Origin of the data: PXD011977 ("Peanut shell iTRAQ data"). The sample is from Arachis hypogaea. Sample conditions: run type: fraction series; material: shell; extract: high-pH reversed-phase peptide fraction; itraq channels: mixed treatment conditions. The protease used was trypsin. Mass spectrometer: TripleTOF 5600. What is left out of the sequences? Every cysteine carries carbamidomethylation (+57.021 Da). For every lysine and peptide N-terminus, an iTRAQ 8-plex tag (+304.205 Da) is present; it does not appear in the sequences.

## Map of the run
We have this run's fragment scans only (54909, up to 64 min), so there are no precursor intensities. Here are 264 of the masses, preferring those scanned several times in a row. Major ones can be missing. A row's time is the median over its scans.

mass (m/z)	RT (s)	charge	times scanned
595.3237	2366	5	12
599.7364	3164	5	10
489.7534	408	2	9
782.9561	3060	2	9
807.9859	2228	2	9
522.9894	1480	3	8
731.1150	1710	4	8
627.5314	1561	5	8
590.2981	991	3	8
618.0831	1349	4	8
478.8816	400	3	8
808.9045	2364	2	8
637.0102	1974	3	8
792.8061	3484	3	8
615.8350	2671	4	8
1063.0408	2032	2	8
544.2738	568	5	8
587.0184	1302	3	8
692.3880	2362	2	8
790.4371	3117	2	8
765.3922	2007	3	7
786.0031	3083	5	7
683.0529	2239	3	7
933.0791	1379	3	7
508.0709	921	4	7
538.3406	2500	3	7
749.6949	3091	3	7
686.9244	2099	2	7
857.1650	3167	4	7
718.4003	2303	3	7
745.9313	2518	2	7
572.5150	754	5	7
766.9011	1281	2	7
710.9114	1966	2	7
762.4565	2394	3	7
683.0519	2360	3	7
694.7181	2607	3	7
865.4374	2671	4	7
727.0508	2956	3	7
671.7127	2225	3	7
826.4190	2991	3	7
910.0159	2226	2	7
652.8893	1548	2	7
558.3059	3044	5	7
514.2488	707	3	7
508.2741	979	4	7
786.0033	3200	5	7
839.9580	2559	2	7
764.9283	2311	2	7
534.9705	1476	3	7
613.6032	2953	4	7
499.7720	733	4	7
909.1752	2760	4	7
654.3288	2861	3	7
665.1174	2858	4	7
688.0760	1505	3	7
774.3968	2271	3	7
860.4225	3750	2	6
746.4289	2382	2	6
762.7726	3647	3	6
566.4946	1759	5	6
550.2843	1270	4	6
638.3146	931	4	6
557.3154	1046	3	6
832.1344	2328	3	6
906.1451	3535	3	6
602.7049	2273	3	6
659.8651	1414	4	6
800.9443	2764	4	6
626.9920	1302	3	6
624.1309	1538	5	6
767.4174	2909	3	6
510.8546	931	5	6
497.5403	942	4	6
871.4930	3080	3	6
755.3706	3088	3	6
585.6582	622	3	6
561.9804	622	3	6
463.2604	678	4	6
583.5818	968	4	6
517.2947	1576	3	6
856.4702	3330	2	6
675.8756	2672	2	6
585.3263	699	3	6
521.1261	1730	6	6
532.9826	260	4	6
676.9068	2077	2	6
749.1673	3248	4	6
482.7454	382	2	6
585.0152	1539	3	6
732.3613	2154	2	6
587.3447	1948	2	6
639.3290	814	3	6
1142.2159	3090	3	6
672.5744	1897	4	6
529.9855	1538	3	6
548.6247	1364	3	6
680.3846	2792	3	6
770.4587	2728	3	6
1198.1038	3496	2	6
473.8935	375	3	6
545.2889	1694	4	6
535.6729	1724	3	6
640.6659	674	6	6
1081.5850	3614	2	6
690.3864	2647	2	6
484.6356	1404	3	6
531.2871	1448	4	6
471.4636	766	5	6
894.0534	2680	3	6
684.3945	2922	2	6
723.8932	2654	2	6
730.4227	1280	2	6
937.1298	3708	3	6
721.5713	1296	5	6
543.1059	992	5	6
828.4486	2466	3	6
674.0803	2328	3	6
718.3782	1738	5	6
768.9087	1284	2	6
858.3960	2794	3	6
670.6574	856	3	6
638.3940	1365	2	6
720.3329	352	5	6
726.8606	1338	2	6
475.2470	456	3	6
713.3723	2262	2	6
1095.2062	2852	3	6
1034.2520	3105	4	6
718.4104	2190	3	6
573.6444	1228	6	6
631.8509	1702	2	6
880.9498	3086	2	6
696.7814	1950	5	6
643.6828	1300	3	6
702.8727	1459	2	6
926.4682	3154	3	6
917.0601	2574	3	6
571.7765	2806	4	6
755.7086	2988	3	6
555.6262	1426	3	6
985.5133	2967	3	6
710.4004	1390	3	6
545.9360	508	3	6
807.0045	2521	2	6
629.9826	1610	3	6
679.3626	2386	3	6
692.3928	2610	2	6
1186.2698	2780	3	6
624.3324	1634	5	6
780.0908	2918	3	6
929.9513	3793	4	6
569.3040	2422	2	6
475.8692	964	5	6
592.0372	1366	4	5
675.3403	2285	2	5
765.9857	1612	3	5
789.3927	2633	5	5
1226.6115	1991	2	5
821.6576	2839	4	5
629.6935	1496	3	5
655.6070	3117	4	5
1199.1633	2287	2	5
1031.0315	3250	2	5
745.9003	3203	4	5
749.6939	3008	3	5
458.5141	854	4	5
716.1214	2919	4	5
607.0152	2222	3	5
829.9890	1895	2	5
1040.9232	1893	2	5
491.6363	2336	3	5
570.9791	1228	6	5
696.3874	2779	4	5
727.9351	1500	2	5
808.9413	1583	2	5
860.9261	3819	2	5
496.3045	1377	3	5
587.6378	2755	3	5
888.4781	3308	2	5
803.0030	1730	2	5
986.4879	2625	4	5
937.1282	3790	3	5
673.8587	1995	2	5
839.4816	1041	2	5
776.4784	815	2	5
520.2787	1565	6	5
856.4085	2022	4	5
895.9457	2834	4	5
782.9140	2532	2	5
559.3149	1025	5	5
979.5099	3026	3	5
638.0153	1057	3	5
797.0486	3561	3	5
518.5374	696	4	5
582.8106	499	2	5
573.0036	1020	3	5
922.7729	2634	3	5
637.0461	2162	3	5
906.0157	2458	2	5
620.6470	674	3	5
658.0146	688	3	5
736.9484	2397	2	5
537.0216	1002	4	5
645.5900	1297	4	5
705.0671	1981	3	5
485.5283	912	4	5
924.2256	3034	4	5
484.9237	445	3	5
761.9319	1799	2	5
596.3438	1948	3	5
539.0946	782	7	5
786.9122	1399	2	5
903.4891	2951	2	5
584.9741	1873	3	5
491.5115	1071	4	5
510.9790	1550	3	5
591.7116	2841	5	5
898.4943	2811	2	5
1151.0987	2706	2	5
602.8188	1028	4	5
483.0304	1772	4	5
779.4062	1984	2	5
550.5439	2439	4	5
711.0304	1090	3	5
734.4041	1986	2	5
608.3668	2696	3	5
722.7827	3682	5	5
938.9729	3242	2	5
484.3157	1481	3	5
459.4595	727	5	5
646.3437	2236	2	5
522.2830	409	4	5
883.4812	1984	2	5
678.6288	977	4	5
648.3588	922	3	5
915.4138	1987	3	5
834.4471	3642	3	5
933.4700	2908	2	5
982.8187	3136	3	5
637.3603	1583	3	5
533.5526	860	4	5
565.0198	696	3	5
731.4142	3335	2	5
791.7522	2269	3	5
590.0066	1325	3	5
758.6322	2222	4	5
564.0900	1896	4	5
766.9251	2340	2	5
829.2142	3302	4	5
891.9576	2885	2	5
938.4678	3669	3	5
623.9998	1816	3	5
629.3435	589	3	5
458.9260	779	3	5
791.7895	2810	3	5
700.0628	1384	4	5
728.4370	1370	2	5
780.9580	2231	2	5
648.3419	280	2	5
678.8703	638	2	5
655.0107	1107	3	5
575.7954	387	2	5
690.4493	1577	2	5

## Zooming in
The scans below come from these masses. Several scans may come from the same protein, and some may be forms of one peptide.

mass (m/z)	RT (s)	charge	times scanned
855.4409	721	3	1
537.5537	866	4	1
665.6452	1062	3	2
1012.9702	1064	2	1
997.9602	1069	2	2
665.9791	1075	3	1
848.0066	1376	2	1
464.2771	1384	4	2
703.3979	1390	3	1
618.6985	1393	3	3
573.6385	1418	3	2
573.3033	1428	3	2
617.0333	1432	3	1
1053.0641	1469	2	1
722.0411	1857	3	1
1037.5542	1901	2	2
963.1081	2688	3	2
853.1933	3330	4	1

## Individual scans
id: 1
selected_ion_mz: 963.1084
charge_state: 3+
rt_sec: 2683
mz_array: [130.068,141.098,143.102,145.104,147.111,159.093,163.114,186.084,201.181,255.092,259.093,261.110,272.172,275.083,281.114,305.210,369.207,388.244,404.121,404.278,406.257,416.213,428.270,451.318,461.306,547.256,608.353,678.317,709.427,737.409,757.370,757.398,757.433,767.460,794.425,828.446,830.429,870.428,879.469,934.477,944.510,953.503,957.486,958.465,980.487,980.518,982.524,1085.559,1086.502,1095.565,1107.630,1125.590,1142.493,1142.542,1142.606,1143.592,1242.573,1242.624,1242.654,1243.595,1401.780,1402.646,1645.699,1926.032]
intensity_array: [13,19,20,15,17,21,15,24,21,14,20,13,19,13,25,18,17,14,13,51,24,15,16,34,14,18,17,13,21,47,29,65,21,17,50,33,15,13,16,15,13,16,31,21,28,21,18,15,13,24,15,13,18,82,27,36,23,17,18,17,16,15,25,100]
Ranked matches: {"VGFEGWN[+0.9840]FCNEVGQEAPLMGSPR isolated at M+1": "60%", "VGFEGWN[+0.9840]FCN[+0.9840]EVGQEAPLMGSPR": "10%", "VGFEGWNFCN[+0.9840]EVGQEAPLMGSPR isolated at M+1": "5%", "VGFEGWN[+0.9840]FCNEVGQ[+0.9840]EAPLMGSPR": "5%"}
Ions assigned for the leading candidate:
- 1142.542: y11
- 757.398: y7
- 404.278: b1
- 794.425: b5
- 737.409: b4
- 828.446: y8
- 957.486: y9
- 1645.699: b11
- 980.518: b6
- 159.093: immonium W
- 272.172: y2
- 305.210: cleaved tag
- 547.256: y5
- 1242.624: b8
- 1402.646: b9
- 1085.559: y10
- 461.306: b2
- 404.121: int. CNE

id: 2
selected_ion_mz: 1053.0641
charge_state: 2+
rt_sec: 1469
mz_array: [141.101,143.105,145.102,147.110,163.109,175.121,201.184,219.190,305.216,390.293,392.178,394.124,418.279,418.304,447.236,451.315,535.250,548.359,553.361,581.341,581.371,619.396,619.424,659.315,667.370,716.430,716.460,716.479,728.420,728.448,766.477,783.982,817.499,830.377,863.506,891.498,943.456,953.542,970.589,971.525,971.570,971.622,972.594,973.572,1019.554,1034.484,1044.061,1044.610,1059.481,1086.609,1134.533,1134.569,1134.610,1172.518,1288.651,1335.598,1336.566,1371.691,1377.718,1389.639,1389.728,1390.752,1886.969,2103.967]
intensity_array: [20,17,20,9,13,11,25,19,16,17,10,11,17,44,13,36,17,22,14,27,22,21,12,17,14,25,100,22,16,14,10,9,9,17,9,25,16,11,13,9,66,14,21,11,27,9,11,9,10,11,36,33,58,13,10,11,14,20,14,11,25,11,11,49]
Ranked matches: {"LYFYQDPGTPPAK": "99%"}
Ions assigned:
- 716.460: y4
- 971.570: y7
- 418.304: b1
- 451.315: y1
- 1134.569: b6
- 1019.554: b5
- 891.498: b4
- 581.371: b2
- 619.396: y3
- 1371.691: b9-18
- 728.420: b3
- 1377.718: y10
- 553.361: a2
- 1086.609: y8
- 1044.061: precursor-18^2
- 1288.651: b8
- 817.499: y5

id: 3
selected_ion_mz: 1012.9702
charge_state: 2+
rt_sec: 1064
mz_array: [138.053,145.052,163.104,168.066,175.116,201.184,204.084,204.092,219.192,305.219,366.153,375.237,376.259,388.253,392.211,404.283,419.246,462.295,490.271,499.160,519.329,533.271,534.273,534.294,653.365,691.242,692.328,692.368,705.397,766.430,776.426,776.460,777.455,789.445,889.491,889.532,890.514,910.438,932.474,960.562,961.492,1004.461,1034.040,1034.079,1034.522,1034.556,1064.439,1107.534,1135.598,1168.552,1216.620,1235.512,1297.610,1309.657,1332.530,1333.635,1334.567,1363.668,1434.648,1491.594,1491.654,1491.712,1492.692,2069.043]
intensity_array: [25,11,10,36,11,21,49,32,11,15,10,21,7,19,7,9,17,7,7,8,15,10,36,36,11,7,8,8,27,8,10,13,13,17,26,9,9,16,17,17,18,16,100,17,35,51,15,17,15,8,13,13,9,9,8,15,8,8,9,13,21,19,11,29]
Ranked matches: {"NN[+0.9840]GTPCDGDVLSDVTR": "65%", "NNGTPCDGDVLSDVTR isolated at M+1": "10%"}
A deamidated peptide is hard to tell from a heavier isotope of the unmodified one.
Ions assigned for the leading candidate:
- 534.273: b2
- 1491.654: y14
- 375.237: y3
- 961.492: y9
- 789.445: y7
- 1004.461: precursor-17^2
- 175.116: y1
- 1434.648: y13
- 490.271: y4

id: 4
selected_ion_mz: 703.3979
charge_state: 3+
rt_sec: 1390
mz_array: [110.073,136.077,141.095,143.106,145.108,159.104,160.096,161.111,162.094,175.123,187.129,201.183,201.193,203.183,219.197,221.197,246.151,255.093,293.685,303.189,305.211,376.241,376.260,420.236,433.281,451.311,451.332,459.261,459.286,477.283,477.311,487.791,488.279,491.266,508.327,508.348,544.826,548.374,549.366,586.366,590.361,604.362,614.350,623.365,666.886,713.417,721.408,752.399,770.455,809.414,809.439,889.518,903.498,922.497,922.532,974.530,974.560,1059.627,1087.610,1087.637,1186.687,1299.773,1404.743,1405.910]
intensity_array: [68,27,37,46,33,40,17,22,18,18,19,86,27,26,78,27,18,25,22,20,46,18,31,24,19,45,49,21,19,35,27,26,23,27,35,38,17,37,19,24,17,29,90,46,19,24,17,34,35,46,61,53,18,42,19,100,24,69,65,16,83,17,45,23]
Ranked matches: {"ATHVGFGLVLGEDGK": "99%"}
Ions assigned:
- 974.530: b7
- 614.350: b3
- 1186.687: b9
- 1059.627: a8
- 110.073: immonium H
- 1087.610: b8
- 809.439: y5
- 305.211: cleaved tag
- 623.365: y3
- 451.311: y1
- 922.497: y6
- 508.348: y2
- 770.455: b5
- 752.399: y4
- 713.417: b4
- 586.366: a3
- 459.261: b6^2
- 459.286: b2-18
- 1299.773: b10

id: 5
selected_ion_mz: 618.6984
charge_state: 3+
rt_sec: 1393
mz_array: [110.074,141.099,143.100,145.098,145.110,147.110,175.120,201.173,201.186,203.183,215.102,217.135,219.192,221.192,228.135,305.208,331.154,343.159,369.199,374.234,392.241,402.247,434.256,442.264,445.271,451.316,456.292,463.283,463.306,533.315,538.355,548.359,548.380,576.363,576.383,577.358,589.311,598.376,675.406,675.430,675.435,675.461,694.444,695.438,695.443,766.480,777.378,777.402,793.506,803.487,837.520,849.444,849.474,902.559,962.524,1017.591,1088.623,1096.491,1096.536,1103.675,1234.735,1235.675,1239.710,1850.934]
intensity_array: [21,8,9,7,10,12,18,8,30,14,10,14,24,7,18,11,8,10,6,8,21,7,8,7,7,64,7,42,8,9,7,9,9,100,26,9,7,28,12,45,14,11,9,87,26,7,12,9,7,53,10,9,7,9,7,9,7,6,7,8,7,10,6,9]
Ranked matches: {"SAIVQVDAAPFK": "99%"}
Ions assigned:
- 576.363: b3
- 695.438: y3
- 451.316: y1
- 803.487: b5
- 463.283: b2
- 598.376: y2
- 392.241: b1
- 228.135: int. VQ
- 675.435: b4
- 343.159: int. QVD
- 837.520: y5
- 215.102: int. VD
- 548.380: a3
- 902.559: b6
- 1017.591: b7
- 1088.623: b8
- 445.271: b2-18
- 766.480: y4
- 1239.710: b10-17

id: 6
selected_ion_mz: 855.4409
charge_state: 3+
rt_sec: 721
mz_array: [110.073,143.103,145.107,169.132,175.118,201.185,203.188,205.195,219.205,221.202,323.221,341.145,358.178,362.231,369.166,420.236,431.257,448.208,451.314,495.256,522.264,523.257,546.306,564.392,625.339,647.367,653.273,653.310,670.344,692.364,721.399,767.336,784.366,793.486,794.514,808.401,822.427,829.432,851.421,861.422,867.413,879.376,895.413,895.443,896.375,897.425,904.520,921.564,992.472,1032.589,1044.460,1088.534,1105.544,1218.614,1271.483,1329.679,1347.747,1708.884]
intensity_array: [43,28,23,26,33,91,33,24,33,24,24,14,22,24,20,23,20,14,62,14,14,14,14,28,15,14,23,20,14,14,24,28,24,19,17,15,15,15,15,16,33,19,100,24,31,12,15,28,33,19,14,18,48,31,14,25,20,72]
Ranked matches: {"GCMNQPILCHQQTQIK": "99%"}
Ions assigned:
- 895.413: b5
- 451.314: y1
- 1105.544: b7
- 110.073: immonium H
- 992.472: b6
- 867.413: a5
- 1218.614: b8
- 564.392: y2
- 921.564: y5
- 767.336: b4
- 1329.679: y8-17
- 362.231: b1
- 721.399: y9-18^2
- 653.310: b3
- 1032.589: y6-17
- 1088.534: b7-17
- 522.264: b2

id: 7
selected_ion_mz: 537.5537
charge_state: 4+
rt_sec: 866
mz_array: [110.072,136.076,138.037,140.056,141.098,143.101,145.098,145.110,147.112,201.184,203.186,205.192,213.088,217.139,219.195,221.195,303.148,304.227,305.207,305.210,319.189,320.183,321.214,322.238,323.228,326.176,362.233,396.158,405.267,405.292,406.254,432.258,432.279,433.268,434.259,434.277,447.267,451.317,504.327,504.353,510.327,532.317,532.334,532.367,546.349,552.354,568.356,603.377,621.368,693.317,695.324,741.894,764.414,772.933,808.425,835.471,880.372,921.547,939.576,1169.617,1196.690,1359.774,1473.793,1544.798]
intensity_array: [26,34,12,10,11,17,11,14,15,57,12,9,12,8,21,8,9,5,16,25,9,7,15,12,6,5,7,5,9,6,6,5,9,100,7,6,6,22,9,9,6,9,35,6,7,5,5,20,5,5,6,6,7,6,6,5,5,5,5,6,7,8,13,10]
Ranked matches: {"QVAANYYRPDLTK": "99%"}
Ions assigned:
- 433.268: b1
- 532.334: b2
- 136.076: immonium Y
- 305.210: cleaved tag
- 451.317: y1
- 603.377: b3
- 1473.793: y9
- 504.353: a2
- 1359.774: y8
- 1196.690: y7
- 764.414: y10-17^2
- 741.894: b10^2
- 772.933: y10^2
- 808.425: y11^2

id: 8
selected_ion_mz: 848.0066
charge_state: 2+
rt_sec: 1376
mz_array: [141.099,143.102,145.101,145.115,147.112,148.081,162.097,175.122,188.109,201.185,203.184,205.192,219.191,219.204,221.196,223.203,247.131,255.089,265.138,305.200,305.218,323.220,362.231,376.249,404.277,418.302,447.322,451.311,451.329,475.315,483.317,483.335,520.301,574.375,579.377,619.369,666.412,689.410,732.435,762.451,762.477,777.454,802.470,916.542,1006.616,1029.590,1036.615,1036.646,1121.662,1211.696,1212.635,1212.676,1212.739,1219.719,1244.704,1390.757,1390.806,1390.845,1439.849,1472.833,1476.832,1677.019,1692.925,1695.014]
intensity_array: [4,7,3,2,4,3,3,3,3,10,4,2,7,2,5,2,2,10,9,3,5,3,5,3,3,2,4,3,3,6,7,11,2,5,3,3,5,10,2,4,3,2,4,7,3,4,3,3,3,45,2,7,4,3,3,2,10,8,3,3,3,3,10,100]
Ranked matches: {"GLVDLNISGAK": "90%"}
Ions assigned:
- 1695.014: precursor
- 689.410: b4
- 916.542: b6
- 475.315: b2
- 362.231: b1
- 666.412: y4
- 447.322: a2
- 1006.616: y7
- 451.311: y1
- 1244.704: b10
- 1121.662: y8
- 762.477: y5-17
- 579.377: y3

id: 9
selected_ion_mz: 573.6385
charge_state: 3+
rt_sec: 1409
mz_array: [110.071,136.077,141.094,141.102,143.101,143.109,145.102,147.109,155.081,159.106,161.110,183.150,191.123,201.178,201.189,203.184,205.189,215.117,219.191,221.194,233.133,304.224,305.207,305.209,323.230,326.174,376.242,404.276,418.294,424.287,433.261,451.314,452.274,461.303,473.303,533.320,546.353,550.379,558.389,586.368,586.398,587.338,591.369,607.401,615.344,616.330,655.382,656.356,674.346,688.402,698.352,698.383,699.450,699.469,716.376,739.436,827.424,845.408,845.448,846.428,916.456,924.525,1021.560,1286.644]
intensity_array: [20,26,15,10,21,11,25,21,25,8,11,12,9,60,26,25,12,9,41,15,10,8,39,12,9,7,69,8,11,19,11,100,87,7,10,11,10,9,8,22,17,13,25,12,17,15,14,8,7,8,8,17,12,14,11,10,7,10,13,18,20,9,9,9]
Ranked matches: {"FYTEAFGM[+15.9949]K isolated at M+1": "99%"}
Ions assigned:
- 451.314: y1
- 452.274: b1
- 136.077: immonium Y
- 916.456: b5
- 424.287: a1
- 698.383: b3-18
- 615.344: b2
- 655.382: y3
- 587.338: a2
- 845.448: b4
- 305.209: cleaved tag
- 716.376: b3
- 688.402: a3
- 827.424: b4-18

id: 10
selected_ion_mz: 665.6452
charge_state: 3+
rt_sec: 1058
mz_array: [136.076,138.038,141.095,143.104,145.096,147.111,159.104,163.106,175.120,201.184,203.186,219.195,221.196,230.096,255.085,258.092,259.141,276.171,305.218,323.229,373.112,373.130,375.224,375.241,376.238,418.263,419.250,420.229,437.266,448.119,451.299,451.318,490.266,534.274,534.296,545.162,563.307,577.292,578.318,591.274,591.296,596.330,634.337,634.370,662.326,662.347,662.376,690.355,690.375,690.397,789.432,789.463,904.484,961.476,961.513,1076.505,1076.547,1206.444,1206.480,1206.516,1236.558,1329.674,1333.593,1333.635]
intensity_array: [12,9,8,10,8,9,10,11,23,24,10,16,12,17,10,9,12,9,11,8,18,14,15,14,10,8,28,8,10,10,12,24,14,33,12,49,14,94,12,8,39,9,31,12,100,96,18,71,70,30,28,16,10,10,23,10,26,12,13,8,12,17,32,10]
Ranked matches: {"NN[+0.9840]GAPCDGDVLSDVTR": "95%"}
Ions assigned:
- 662.347: b4
- 577.292: y5
- 690.375: y6
- 591.296: b3
- 534.274: b2
- 1333.593: y12
- 789.432: y7
- 419.250: b1
- 961.513: y9
- 175.120: y1
- 230.096: int. PC-28
- 375.241: y3
- 490.266: y4
- 563.307: a3
- 1236.558: y11
- 259.141: y2-17
- 904.484: y8
- 1076.505: y10
- 276.171: y2
- 258.092: int. PC
- 1206.516: b9

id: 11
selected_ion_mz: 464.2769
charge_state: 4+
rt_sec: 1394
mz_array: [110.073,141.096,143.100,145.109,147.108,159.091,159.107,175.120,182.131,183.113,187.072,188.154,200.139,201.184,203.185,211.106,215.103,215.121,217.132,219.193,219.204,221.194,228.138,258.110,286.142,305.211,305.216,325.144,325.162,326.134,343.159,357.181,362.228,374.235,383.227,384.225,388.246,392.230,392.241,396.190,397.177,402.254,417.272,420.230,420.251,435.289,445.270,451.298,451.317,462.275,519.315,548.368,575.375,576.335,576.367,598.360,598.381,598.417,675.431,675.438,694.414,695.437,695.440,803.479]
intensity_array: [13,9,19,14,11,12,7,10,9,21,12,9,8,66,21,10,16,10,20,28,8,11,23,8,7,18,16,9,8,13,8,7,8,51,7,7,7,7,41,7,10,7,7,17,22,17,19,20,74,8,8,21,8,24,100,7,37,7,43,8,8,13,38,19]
Same neutral mass as scan 5, in a different charge state and at about the same time. The peaks in common include that scan's b1, b3, b4, b5, y1, y2 and y3.
Ranked matches: {"SAIVQVDAAPFK": "99%"}
Ions assigned:
- 576.367: b3
- 451.317: y1
- 675.431: b4
- 392.241: b1
- 695.440: y3
- 598.381: y2
- 548.368: a3
- 803.479: b5
- 445.270: b2-18
- 305.211: cleaved tag
- 435.289: a2
- 343.159: int. QVD

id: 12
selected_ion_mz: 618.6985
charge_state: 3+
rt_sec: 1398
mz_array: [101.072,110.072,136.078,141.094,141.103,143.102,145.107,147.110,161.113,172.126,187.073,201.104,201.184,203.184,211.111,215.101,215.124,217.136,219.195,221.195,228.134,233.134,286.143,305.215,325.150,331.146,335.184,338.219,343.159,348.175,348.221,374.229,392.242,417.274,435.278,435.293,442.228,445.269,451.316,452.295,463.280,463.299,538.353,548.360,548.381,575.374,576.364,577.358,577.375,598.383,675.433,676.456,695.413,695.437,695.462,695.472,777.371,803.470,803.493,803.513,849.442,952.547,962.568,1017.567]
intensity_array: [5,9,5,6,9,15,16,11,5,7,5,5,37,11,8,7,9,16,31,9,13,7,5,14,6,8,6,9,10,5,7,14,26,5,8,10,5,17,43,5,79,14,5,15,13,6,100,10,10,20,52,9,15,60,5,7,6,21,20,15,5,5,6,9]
Same precursor as scan 5 and at about the same time. The peaks in common include that scan's b1, b2, b3, b4, b5, y1, y2 and y3.
Ranked matches: {"SAIVQVDAAPFK": "99%"}
Ions assigned:
- 576.364: b3
- 463.280: b2
- 695.437: y3
- 675.433: b4
- 451.316: y1
- 392.242: b1
- 803.493: b5
- 598.383: y2
- 445.269: b2-18
- 228.134: int. VQ
- 343.159: int. QVD
- 215.101: int. VD
- 348.221: y3^2
- 952.547: y6
- 442.228: int. VQVD
- 101.072: immonium Q

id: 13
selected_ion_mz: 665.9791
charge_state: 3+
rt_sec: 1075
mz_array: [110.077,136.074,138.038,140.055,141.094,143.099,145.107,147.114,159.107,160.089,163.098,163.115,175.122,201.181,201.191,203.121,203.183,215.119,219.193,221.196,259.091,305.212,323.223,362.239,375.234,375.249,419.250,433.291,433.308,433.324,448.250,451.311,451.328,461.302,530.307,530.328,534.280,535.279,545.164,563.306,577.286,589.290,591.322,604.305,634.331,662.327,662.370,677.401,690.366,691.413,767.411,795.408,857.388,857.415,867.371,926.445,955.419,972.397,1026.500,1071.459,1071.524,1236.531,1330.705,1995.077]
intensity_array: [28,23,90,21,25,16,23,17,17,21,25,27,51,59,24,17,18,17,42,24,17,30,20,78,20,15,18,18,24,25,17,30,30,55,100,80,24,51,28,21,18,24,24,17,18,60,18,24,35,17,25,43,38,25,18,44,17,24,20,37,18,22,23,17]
Ranked matches: {"NN[+0.9840]GAPCDGDVLSDVTR isolated at M+1": "50%"}
Ions assigned:
- 662.327: b4
- 535.279: b2 isotope
- 690.366: y6
- 534.280: b2
- 1236.531: y11
- 563.306: a3
- 375.234: y3
- 577.286: y5
- 419.250: b1

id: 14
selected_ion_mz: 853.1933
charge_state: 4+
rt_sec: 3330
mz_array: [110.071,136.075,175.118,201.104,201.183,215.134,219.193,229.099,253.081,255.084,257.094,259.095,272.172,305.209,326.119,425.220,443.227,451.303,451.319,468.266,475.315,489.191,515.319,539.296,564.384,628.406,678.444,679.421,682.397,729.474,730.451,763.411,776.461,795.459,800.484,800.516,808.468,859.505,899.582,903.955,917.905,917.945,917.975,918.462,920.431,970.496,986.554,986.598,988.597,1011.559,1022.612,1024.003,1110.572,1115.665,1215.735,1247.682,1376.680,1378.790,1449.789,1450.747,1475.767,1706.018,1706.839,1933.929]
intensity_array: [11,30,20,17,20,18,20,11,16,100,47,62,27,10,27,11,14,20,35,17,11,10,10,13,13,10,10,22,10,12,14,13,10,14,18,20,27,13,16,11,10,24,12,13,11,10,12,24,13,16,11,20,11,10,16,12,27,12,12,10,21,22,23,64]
Ranked matches: {"YAPVFEVHEVDDEVLPMLTLEDLK": "90%"}
Ions assigned:
- 1933.929: b14
- 451.319: y1
- 136.075: immonium Y
- 808.468: y4
- 917.945: b13^2
- 679.421: y3
- 1475.767: b10
- 1024.003: b15^2
- 1011.559: b6
- 1247.682: b8
- 1022.612: y6
- 110.071: immonium H
- 682.397: y9^2

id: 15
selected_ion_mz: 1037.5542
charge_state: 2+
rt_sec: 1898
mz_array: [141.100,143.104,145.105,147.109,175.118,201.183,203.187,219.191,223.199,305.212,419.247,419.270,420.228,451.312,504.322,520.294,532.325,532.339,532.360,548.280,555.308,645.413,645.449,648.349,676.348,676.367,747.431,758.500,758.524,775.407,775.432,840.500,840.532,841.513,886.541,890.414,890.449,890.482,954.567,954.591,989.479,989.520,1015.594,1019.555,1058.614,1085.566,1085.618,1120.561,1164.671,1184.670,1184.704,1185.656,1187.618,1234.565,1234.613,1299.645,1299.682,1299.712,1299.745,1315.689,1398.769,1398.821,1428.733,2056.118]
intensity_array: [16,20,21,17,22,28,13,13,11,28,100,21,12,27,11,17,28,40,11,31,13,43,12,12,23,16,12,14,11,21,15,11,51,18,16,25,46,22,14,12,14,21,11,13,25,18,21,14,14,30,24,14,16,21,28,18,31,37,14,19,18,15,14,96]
Ranked matches: {"NEQVDVMNPGATLILR": "90%"}
Ions assigned:
- 840.532: y8
- 890.449: b5
- 1299.712: y12
- 1184.670: y11
- 1234.613: b8
- 305.212: cleaved tag
- 676.348: b3
- 175.118: y1
- 989.520: b6
- 1085.618: y10
- 1398.769: y13
- 520.294: a2
- 775.432: b4
- 954.567: y9
- 1120.561: b7
- 747.431: a4

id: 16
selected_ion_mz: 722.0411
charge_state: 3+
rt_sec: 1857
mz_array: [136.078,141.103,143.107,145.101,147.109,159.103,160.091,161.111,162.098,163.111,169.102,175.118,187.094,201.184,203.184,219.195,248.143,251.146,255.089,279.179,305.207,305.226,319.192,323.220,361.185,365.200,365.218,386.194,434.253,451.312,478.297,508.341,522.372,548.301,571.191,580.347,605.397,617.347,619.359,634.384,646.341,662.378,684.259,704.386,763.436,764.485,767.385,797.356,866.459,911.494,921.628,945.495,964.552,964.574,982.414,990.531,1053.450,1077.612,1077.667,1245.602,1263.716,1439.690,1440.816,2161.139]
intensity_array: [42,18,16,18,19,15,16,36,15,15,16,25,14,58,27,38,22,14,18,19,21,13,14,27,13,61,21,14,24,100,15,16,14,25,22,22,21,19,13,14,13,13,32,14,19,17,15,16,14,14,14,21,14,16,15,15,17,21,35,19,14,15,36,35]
Ranked matches: {"EGGRRITVSPRPCCGR isolated at M+2": "15%", "ENLELSVQ[+0.9840]QGVWATQR isolated at M+1": "10%"}
Ions assigned for the leading candidate:
- 175.118: y1
- 548.301: b3
- 434.253: b1
- 478.297: b6-18^2
- 704.386: b4

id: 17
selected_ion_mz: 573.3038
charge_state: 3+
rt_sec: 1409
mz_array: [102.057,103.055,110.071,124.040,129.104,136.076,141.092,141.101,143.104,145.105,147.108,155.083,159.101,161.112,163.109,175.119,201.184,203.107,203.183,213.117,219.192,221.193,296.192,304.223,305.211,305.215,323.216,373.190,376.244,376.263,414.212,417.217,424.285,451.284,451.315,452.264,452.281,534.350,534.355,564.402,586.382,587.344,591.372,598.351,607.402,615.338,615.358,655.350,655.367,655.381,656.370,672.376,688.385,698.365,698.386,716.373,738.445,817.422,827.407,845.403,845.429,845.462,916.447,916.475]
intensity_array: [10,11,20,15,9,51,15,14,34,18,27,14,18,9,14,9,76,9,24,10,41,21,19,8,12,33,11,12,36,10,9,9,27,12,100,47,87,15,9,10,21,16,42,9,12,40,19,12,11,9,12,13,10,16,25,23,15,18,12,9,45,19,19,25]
Ranked matches: {"FYTEAFGM[+15.9949]K": "99%"}
Ions assigned:
- 451.315: y1
- 452.281: b1
- 136.076: immonium Y
- 845.429: b4
- 591.372: y3-64
- 615.338: b2
- 424.285: a1
- 916.475: b5
- 698.386: b3-18
- 587.344: a2
- 738.445: y4-64
- 305.211: cleaved tag
- 688.385: a3
- 598.351: y2
- 534.355: y2-64
- 655.381: y3

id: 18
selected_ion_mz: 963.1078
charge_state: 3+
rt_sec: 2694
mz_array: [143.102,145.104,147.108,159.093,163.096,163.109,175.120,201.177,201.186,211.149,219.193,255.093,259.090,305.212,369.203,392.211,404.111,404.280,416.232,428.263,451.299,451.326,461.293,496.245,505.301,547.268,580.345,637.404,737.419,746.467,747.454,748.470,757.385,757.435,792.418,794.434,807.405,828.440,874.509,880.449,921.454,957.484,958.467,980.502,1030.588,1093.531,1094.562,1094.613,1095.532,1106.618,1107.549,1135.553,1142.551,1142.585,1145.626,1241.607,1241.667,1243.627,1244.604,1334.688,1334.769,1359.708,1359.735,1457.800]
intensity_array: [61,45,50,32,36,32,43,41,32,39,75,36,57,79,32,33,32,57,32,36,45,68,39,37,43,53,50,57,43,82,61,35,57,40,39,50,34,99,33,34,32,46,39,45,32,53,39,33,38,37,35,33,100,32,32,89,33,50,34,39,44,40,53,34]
Ranked matches: {"VGFEGWNFCN[+0.9840]EVGQEAPLMGSPR isolated at M+1": "70%", "VGFEGWN[+0.9840]FCNEVGQEAPLMGSPR isolated at M+1": "15%", "VGFEGWN[+0.9840]FCN[+0.9840]EVGQEAPLMGSPR": "5%"}
A deamidated peptide is hard to tell from a heavier isotope of the unmodified one.
Ions assigned for the leading candidate:
- 1142.551: y11
- 828.440: y8
- 1241.607: b8
- 305.212: cleaved tag
- 404.280: b1
- 547.268: y5
- 794.434: b5
- 957.484: y9
- 980.502: b6
- 737.419: b4
- 175.120: y1
- 1094.562: b7
- 159.093: immonium W
- 416.232: y4

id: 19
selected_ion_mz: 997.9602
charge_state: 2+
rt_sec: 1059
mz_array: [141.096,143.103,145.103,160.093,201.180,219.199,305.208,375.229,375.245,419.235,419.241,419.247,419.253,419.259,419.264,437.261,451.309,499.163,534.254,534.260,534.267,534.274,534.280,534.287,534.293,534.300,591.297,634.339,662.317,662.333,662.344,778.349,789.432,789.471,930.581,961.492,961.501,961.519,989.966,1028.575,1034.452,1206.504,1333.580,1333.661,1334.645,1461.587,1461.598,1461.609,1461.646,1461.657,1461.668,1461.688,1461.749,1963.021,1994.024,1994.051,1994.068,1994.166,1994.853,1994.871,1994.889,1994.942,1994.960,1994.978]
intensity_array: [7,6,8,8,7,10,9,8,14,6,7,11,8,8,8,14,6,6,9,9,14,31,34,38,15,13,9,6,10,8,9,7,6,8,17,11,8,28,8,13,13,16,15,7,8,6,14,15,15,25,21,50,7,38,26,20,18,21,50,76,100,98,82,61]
The same neutral mass as scan 10, at another charge and at about the same time. Recurring here: scan 10's b1, b2, b3, b4, b9, y7, y9 and y12.
Ranked matches: {"NN[+0.9840]GAPCDGDVLSDVTR": "55%"}
Ions assigned:
- 1994.942: precursor
- 534.280: b2
- 1461.668: y14
- 1206.504: b9
- 1333.580: y12
- 1034.452: b7
- 961.492: y9
- 591.297: b3
- 662.344: b4
- 419.253: b1
- 375.229: y3
- 634.339: a4
- 789.432: y7

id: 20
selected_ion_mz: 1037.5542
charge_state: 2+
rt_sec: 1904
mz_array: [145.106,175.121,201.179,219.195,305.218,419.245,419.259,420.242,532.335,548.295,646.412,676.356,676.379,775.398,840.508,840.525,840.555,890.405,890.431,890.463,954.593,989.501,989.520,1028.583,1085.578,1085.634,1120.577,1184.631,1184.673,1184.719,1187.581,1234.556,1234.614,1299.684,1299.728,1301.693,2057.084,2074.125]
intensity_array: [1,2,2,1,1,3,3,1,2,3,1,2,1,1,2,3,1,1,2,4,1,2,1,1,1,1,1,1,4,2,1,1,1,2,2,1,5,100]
Same precursor as scan 15 and at about the same time. Recurring here: that scan's b6, b7, b8, y1, y8, y10, y11 and y12.
Ranked matches: {"NEQVDVMNPGATLILR": "99%"}
Ions assigned:
- 890.463: b5
- 1184.673: y11
- 840.525: y8
- 548.295: b2
- 419.259: b1
- 175.121: y1
- 1299.728: y12
- 676.356: b3
- 1120.577: b7
- 1085.634: y10
- 954.593: y9
- 1234.614: b8
- 989.520: b6
- 305.218: cleaved tag
- 1028.583: precursor-18^2

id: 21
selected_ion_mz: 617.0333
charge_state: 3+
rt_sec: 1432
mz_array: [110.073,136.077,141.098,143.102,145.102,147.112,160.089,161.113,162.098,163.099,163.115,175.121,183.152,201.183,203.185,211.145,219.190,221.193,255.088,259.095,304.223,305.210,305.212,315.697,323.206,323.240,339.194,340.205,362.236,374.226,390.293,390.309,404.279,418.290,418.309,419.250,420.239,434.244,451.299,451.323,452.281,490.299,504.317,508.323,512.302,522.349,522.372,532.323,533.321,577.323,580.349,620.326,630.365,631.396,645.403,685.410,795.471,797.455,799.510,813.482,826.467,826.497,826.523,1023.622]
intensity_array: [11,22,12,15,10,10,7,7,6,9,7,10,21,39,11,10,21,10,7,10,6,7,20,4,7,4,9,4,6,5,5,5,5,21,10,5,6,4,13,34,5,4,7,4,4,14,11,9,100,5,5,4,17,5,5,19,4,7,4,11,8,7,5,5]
Ranked matches: {"IDPPVPLQYAK": "99%"}
Ions assigned:
- 533.321: b2
- 451.323: y1
- 136.077: immonium Y
- 418.290: b1
- 685.410: y3
- 630.365: b3
- 522.349: y2
- 813.482: y4
- 826.497: b5
- 504.317: int. PPVPL
- 305.210: cleaved tag
- 1023.622: y6
- 390.309: a1
- 512.302: y6^2

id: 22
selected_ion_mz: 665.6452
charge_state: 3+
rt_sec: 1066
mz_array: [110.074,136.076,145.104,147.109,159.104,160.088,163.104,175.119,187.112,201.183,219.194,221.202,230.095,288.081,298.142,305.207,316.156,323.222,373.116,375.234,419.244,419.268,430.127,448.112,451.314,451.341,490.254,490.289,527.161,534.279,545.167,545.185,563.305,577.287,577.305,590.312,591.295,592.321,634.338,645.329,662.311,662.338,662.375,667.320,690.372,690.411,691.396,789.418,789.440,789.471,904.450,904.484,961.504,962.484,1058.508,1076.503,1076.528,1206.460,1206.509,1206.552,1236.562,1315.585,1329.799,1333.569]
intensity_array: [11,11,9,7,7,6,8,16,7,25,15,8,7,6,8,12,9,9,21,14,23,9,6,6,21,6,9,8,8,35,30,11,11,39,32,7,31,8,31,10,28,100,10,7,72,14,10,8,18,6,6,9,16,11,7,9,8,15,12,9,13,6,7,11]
Same precursor as scan 10 and at about the same time. The peaks in common include scan 10's y4, y5, y6, y7, y8, y9, y10 and y11.
Ranked matches: {"NN[+0.9840]GAPCDGDVLSDVTR": "90%", "N[+0.9840]NGAPCDGDVLSDVTR": "5%"}
The peaks do not settle the modification site.
Ions assigned for the leading candidate:
- 662.338: b4
- 690.372: y6
- 577.287: y5
- 534.279: b2
- 591.295: b3
- 545.167: int. PCDGD
- 373.116: int. PCD
- 789.440: y7
- 175.119: y1
- 961.504: y9
- 375.234: y3
- 1236.562: y11
- 1206.509: b9
- 563.305: a3
- 490.254: y4
- 904.484: y8
- 1076.528: y10
- 1058.508: y10-18
- 1315.585: y12-18
- 288.081: int. DGD
- 448.112: int. CDGD

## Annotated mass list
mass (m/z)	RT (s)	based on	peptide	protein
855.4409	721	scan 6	GCMNQPILCHQQTQIK	DUF7705 domain-containing protein (A0A444XIL3)
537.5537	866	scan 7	QVAANYYRPDLTK	Ribosomal eL28/Mak16 domain-containing protein (A0A445CFG7)
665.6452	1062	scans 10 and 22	NN[+0.9840]GAPCDGDVLSDVTR	a variant or close relative of DUF7705 domain-containing protein (A0A444XIL3)
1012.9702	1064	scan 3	NN[+0.9840]GTPCDGDVLSDVTR (uncertain)	DUF7705 domain-containing protein (A0A444XIL3), if the peptide is right
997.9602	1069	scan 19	NN[+0.9840]GAPCDGDVLSDVTR (uncertain)	a variant or close relative of DUF7705 domain-containing protein (A0A444XIL3), if the peptide is right
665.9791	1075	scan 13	NN[+0.9840]GAPCDGDVLSDVTR isolated at M+1 (uncertain)	a variant or close relative of DUF7705 domain-containing protein (A0A444XIL3), if the peptide is right
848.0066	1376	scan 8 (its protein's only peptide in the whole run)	GLVDLNISGAK	ENTH domain-containing protein (A0A445BDI9) (rests on one peptide)
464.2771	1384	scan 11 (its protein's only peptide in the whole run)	SAIVQVDAAPFK	40S ribosomal protein S8 (A0A445EWS2) (rests on one peptide)
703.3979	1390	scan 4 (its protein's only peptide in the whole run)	ATHVGFGLVLGEDGK	arginine--tRNA ligase (A0A444YC37) (rests on one peptide)
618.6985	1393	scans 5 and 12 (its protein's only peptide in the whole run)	SAIVQVDAAPFK	40S ribosomal protein S8 (A0A445EWS2) (rests on one peptide)
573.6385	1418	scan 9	FYTEAFGM[+15.9949]K isolated at M+1	Lactoylglutathione lyase (A0A445DJL0)
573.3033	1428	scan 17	FYTEAFGM[+15.9949]K	Lactoylglutathione lyase (A0A445DJL0)
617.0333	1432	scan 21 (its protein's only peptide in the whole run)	IDPPVPLQYAK	Allene oxide synthase (A0A445CBQ5) (rests on one peptide)
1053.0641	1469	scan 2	LYFYQDPGTPPAK	DUF7705 domain-containing protein (A0A444XIL3)
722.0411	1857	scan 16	EGGRRITVSPRPCCGR isolated at M+2 (only a guess)	-
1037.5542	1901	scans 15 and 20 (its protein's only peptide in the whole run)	NEQVDVMNPGATLILR	Single-stranded DNA binding protein Ssb-like OB fold domain-containing protein (A0A445DZZ3) (rests on one peptide)
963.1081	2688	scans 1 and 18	VGFEGWNFCN[+0.9840]EVGQEAPLMGSPR isolated at M+1 (uncertain)	DUF7705 domain-containing protein (A0A444XIL3)
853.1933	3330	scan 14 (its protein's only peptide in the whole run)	YAPVFEVHEVDDEVLPMLTLEDLK	SAM domain-containing protein (A0A444ZYW2) (rests on one peptide)

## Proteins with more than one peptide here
- Scans 1, 2, 6, 10, 18 and 22: 4 peptides of DUF7705 domain-containing protein (Ahy_B09g096110, A0A444XIL3) or of its close relatives. Scans 3, 13 and 19 may belong here too.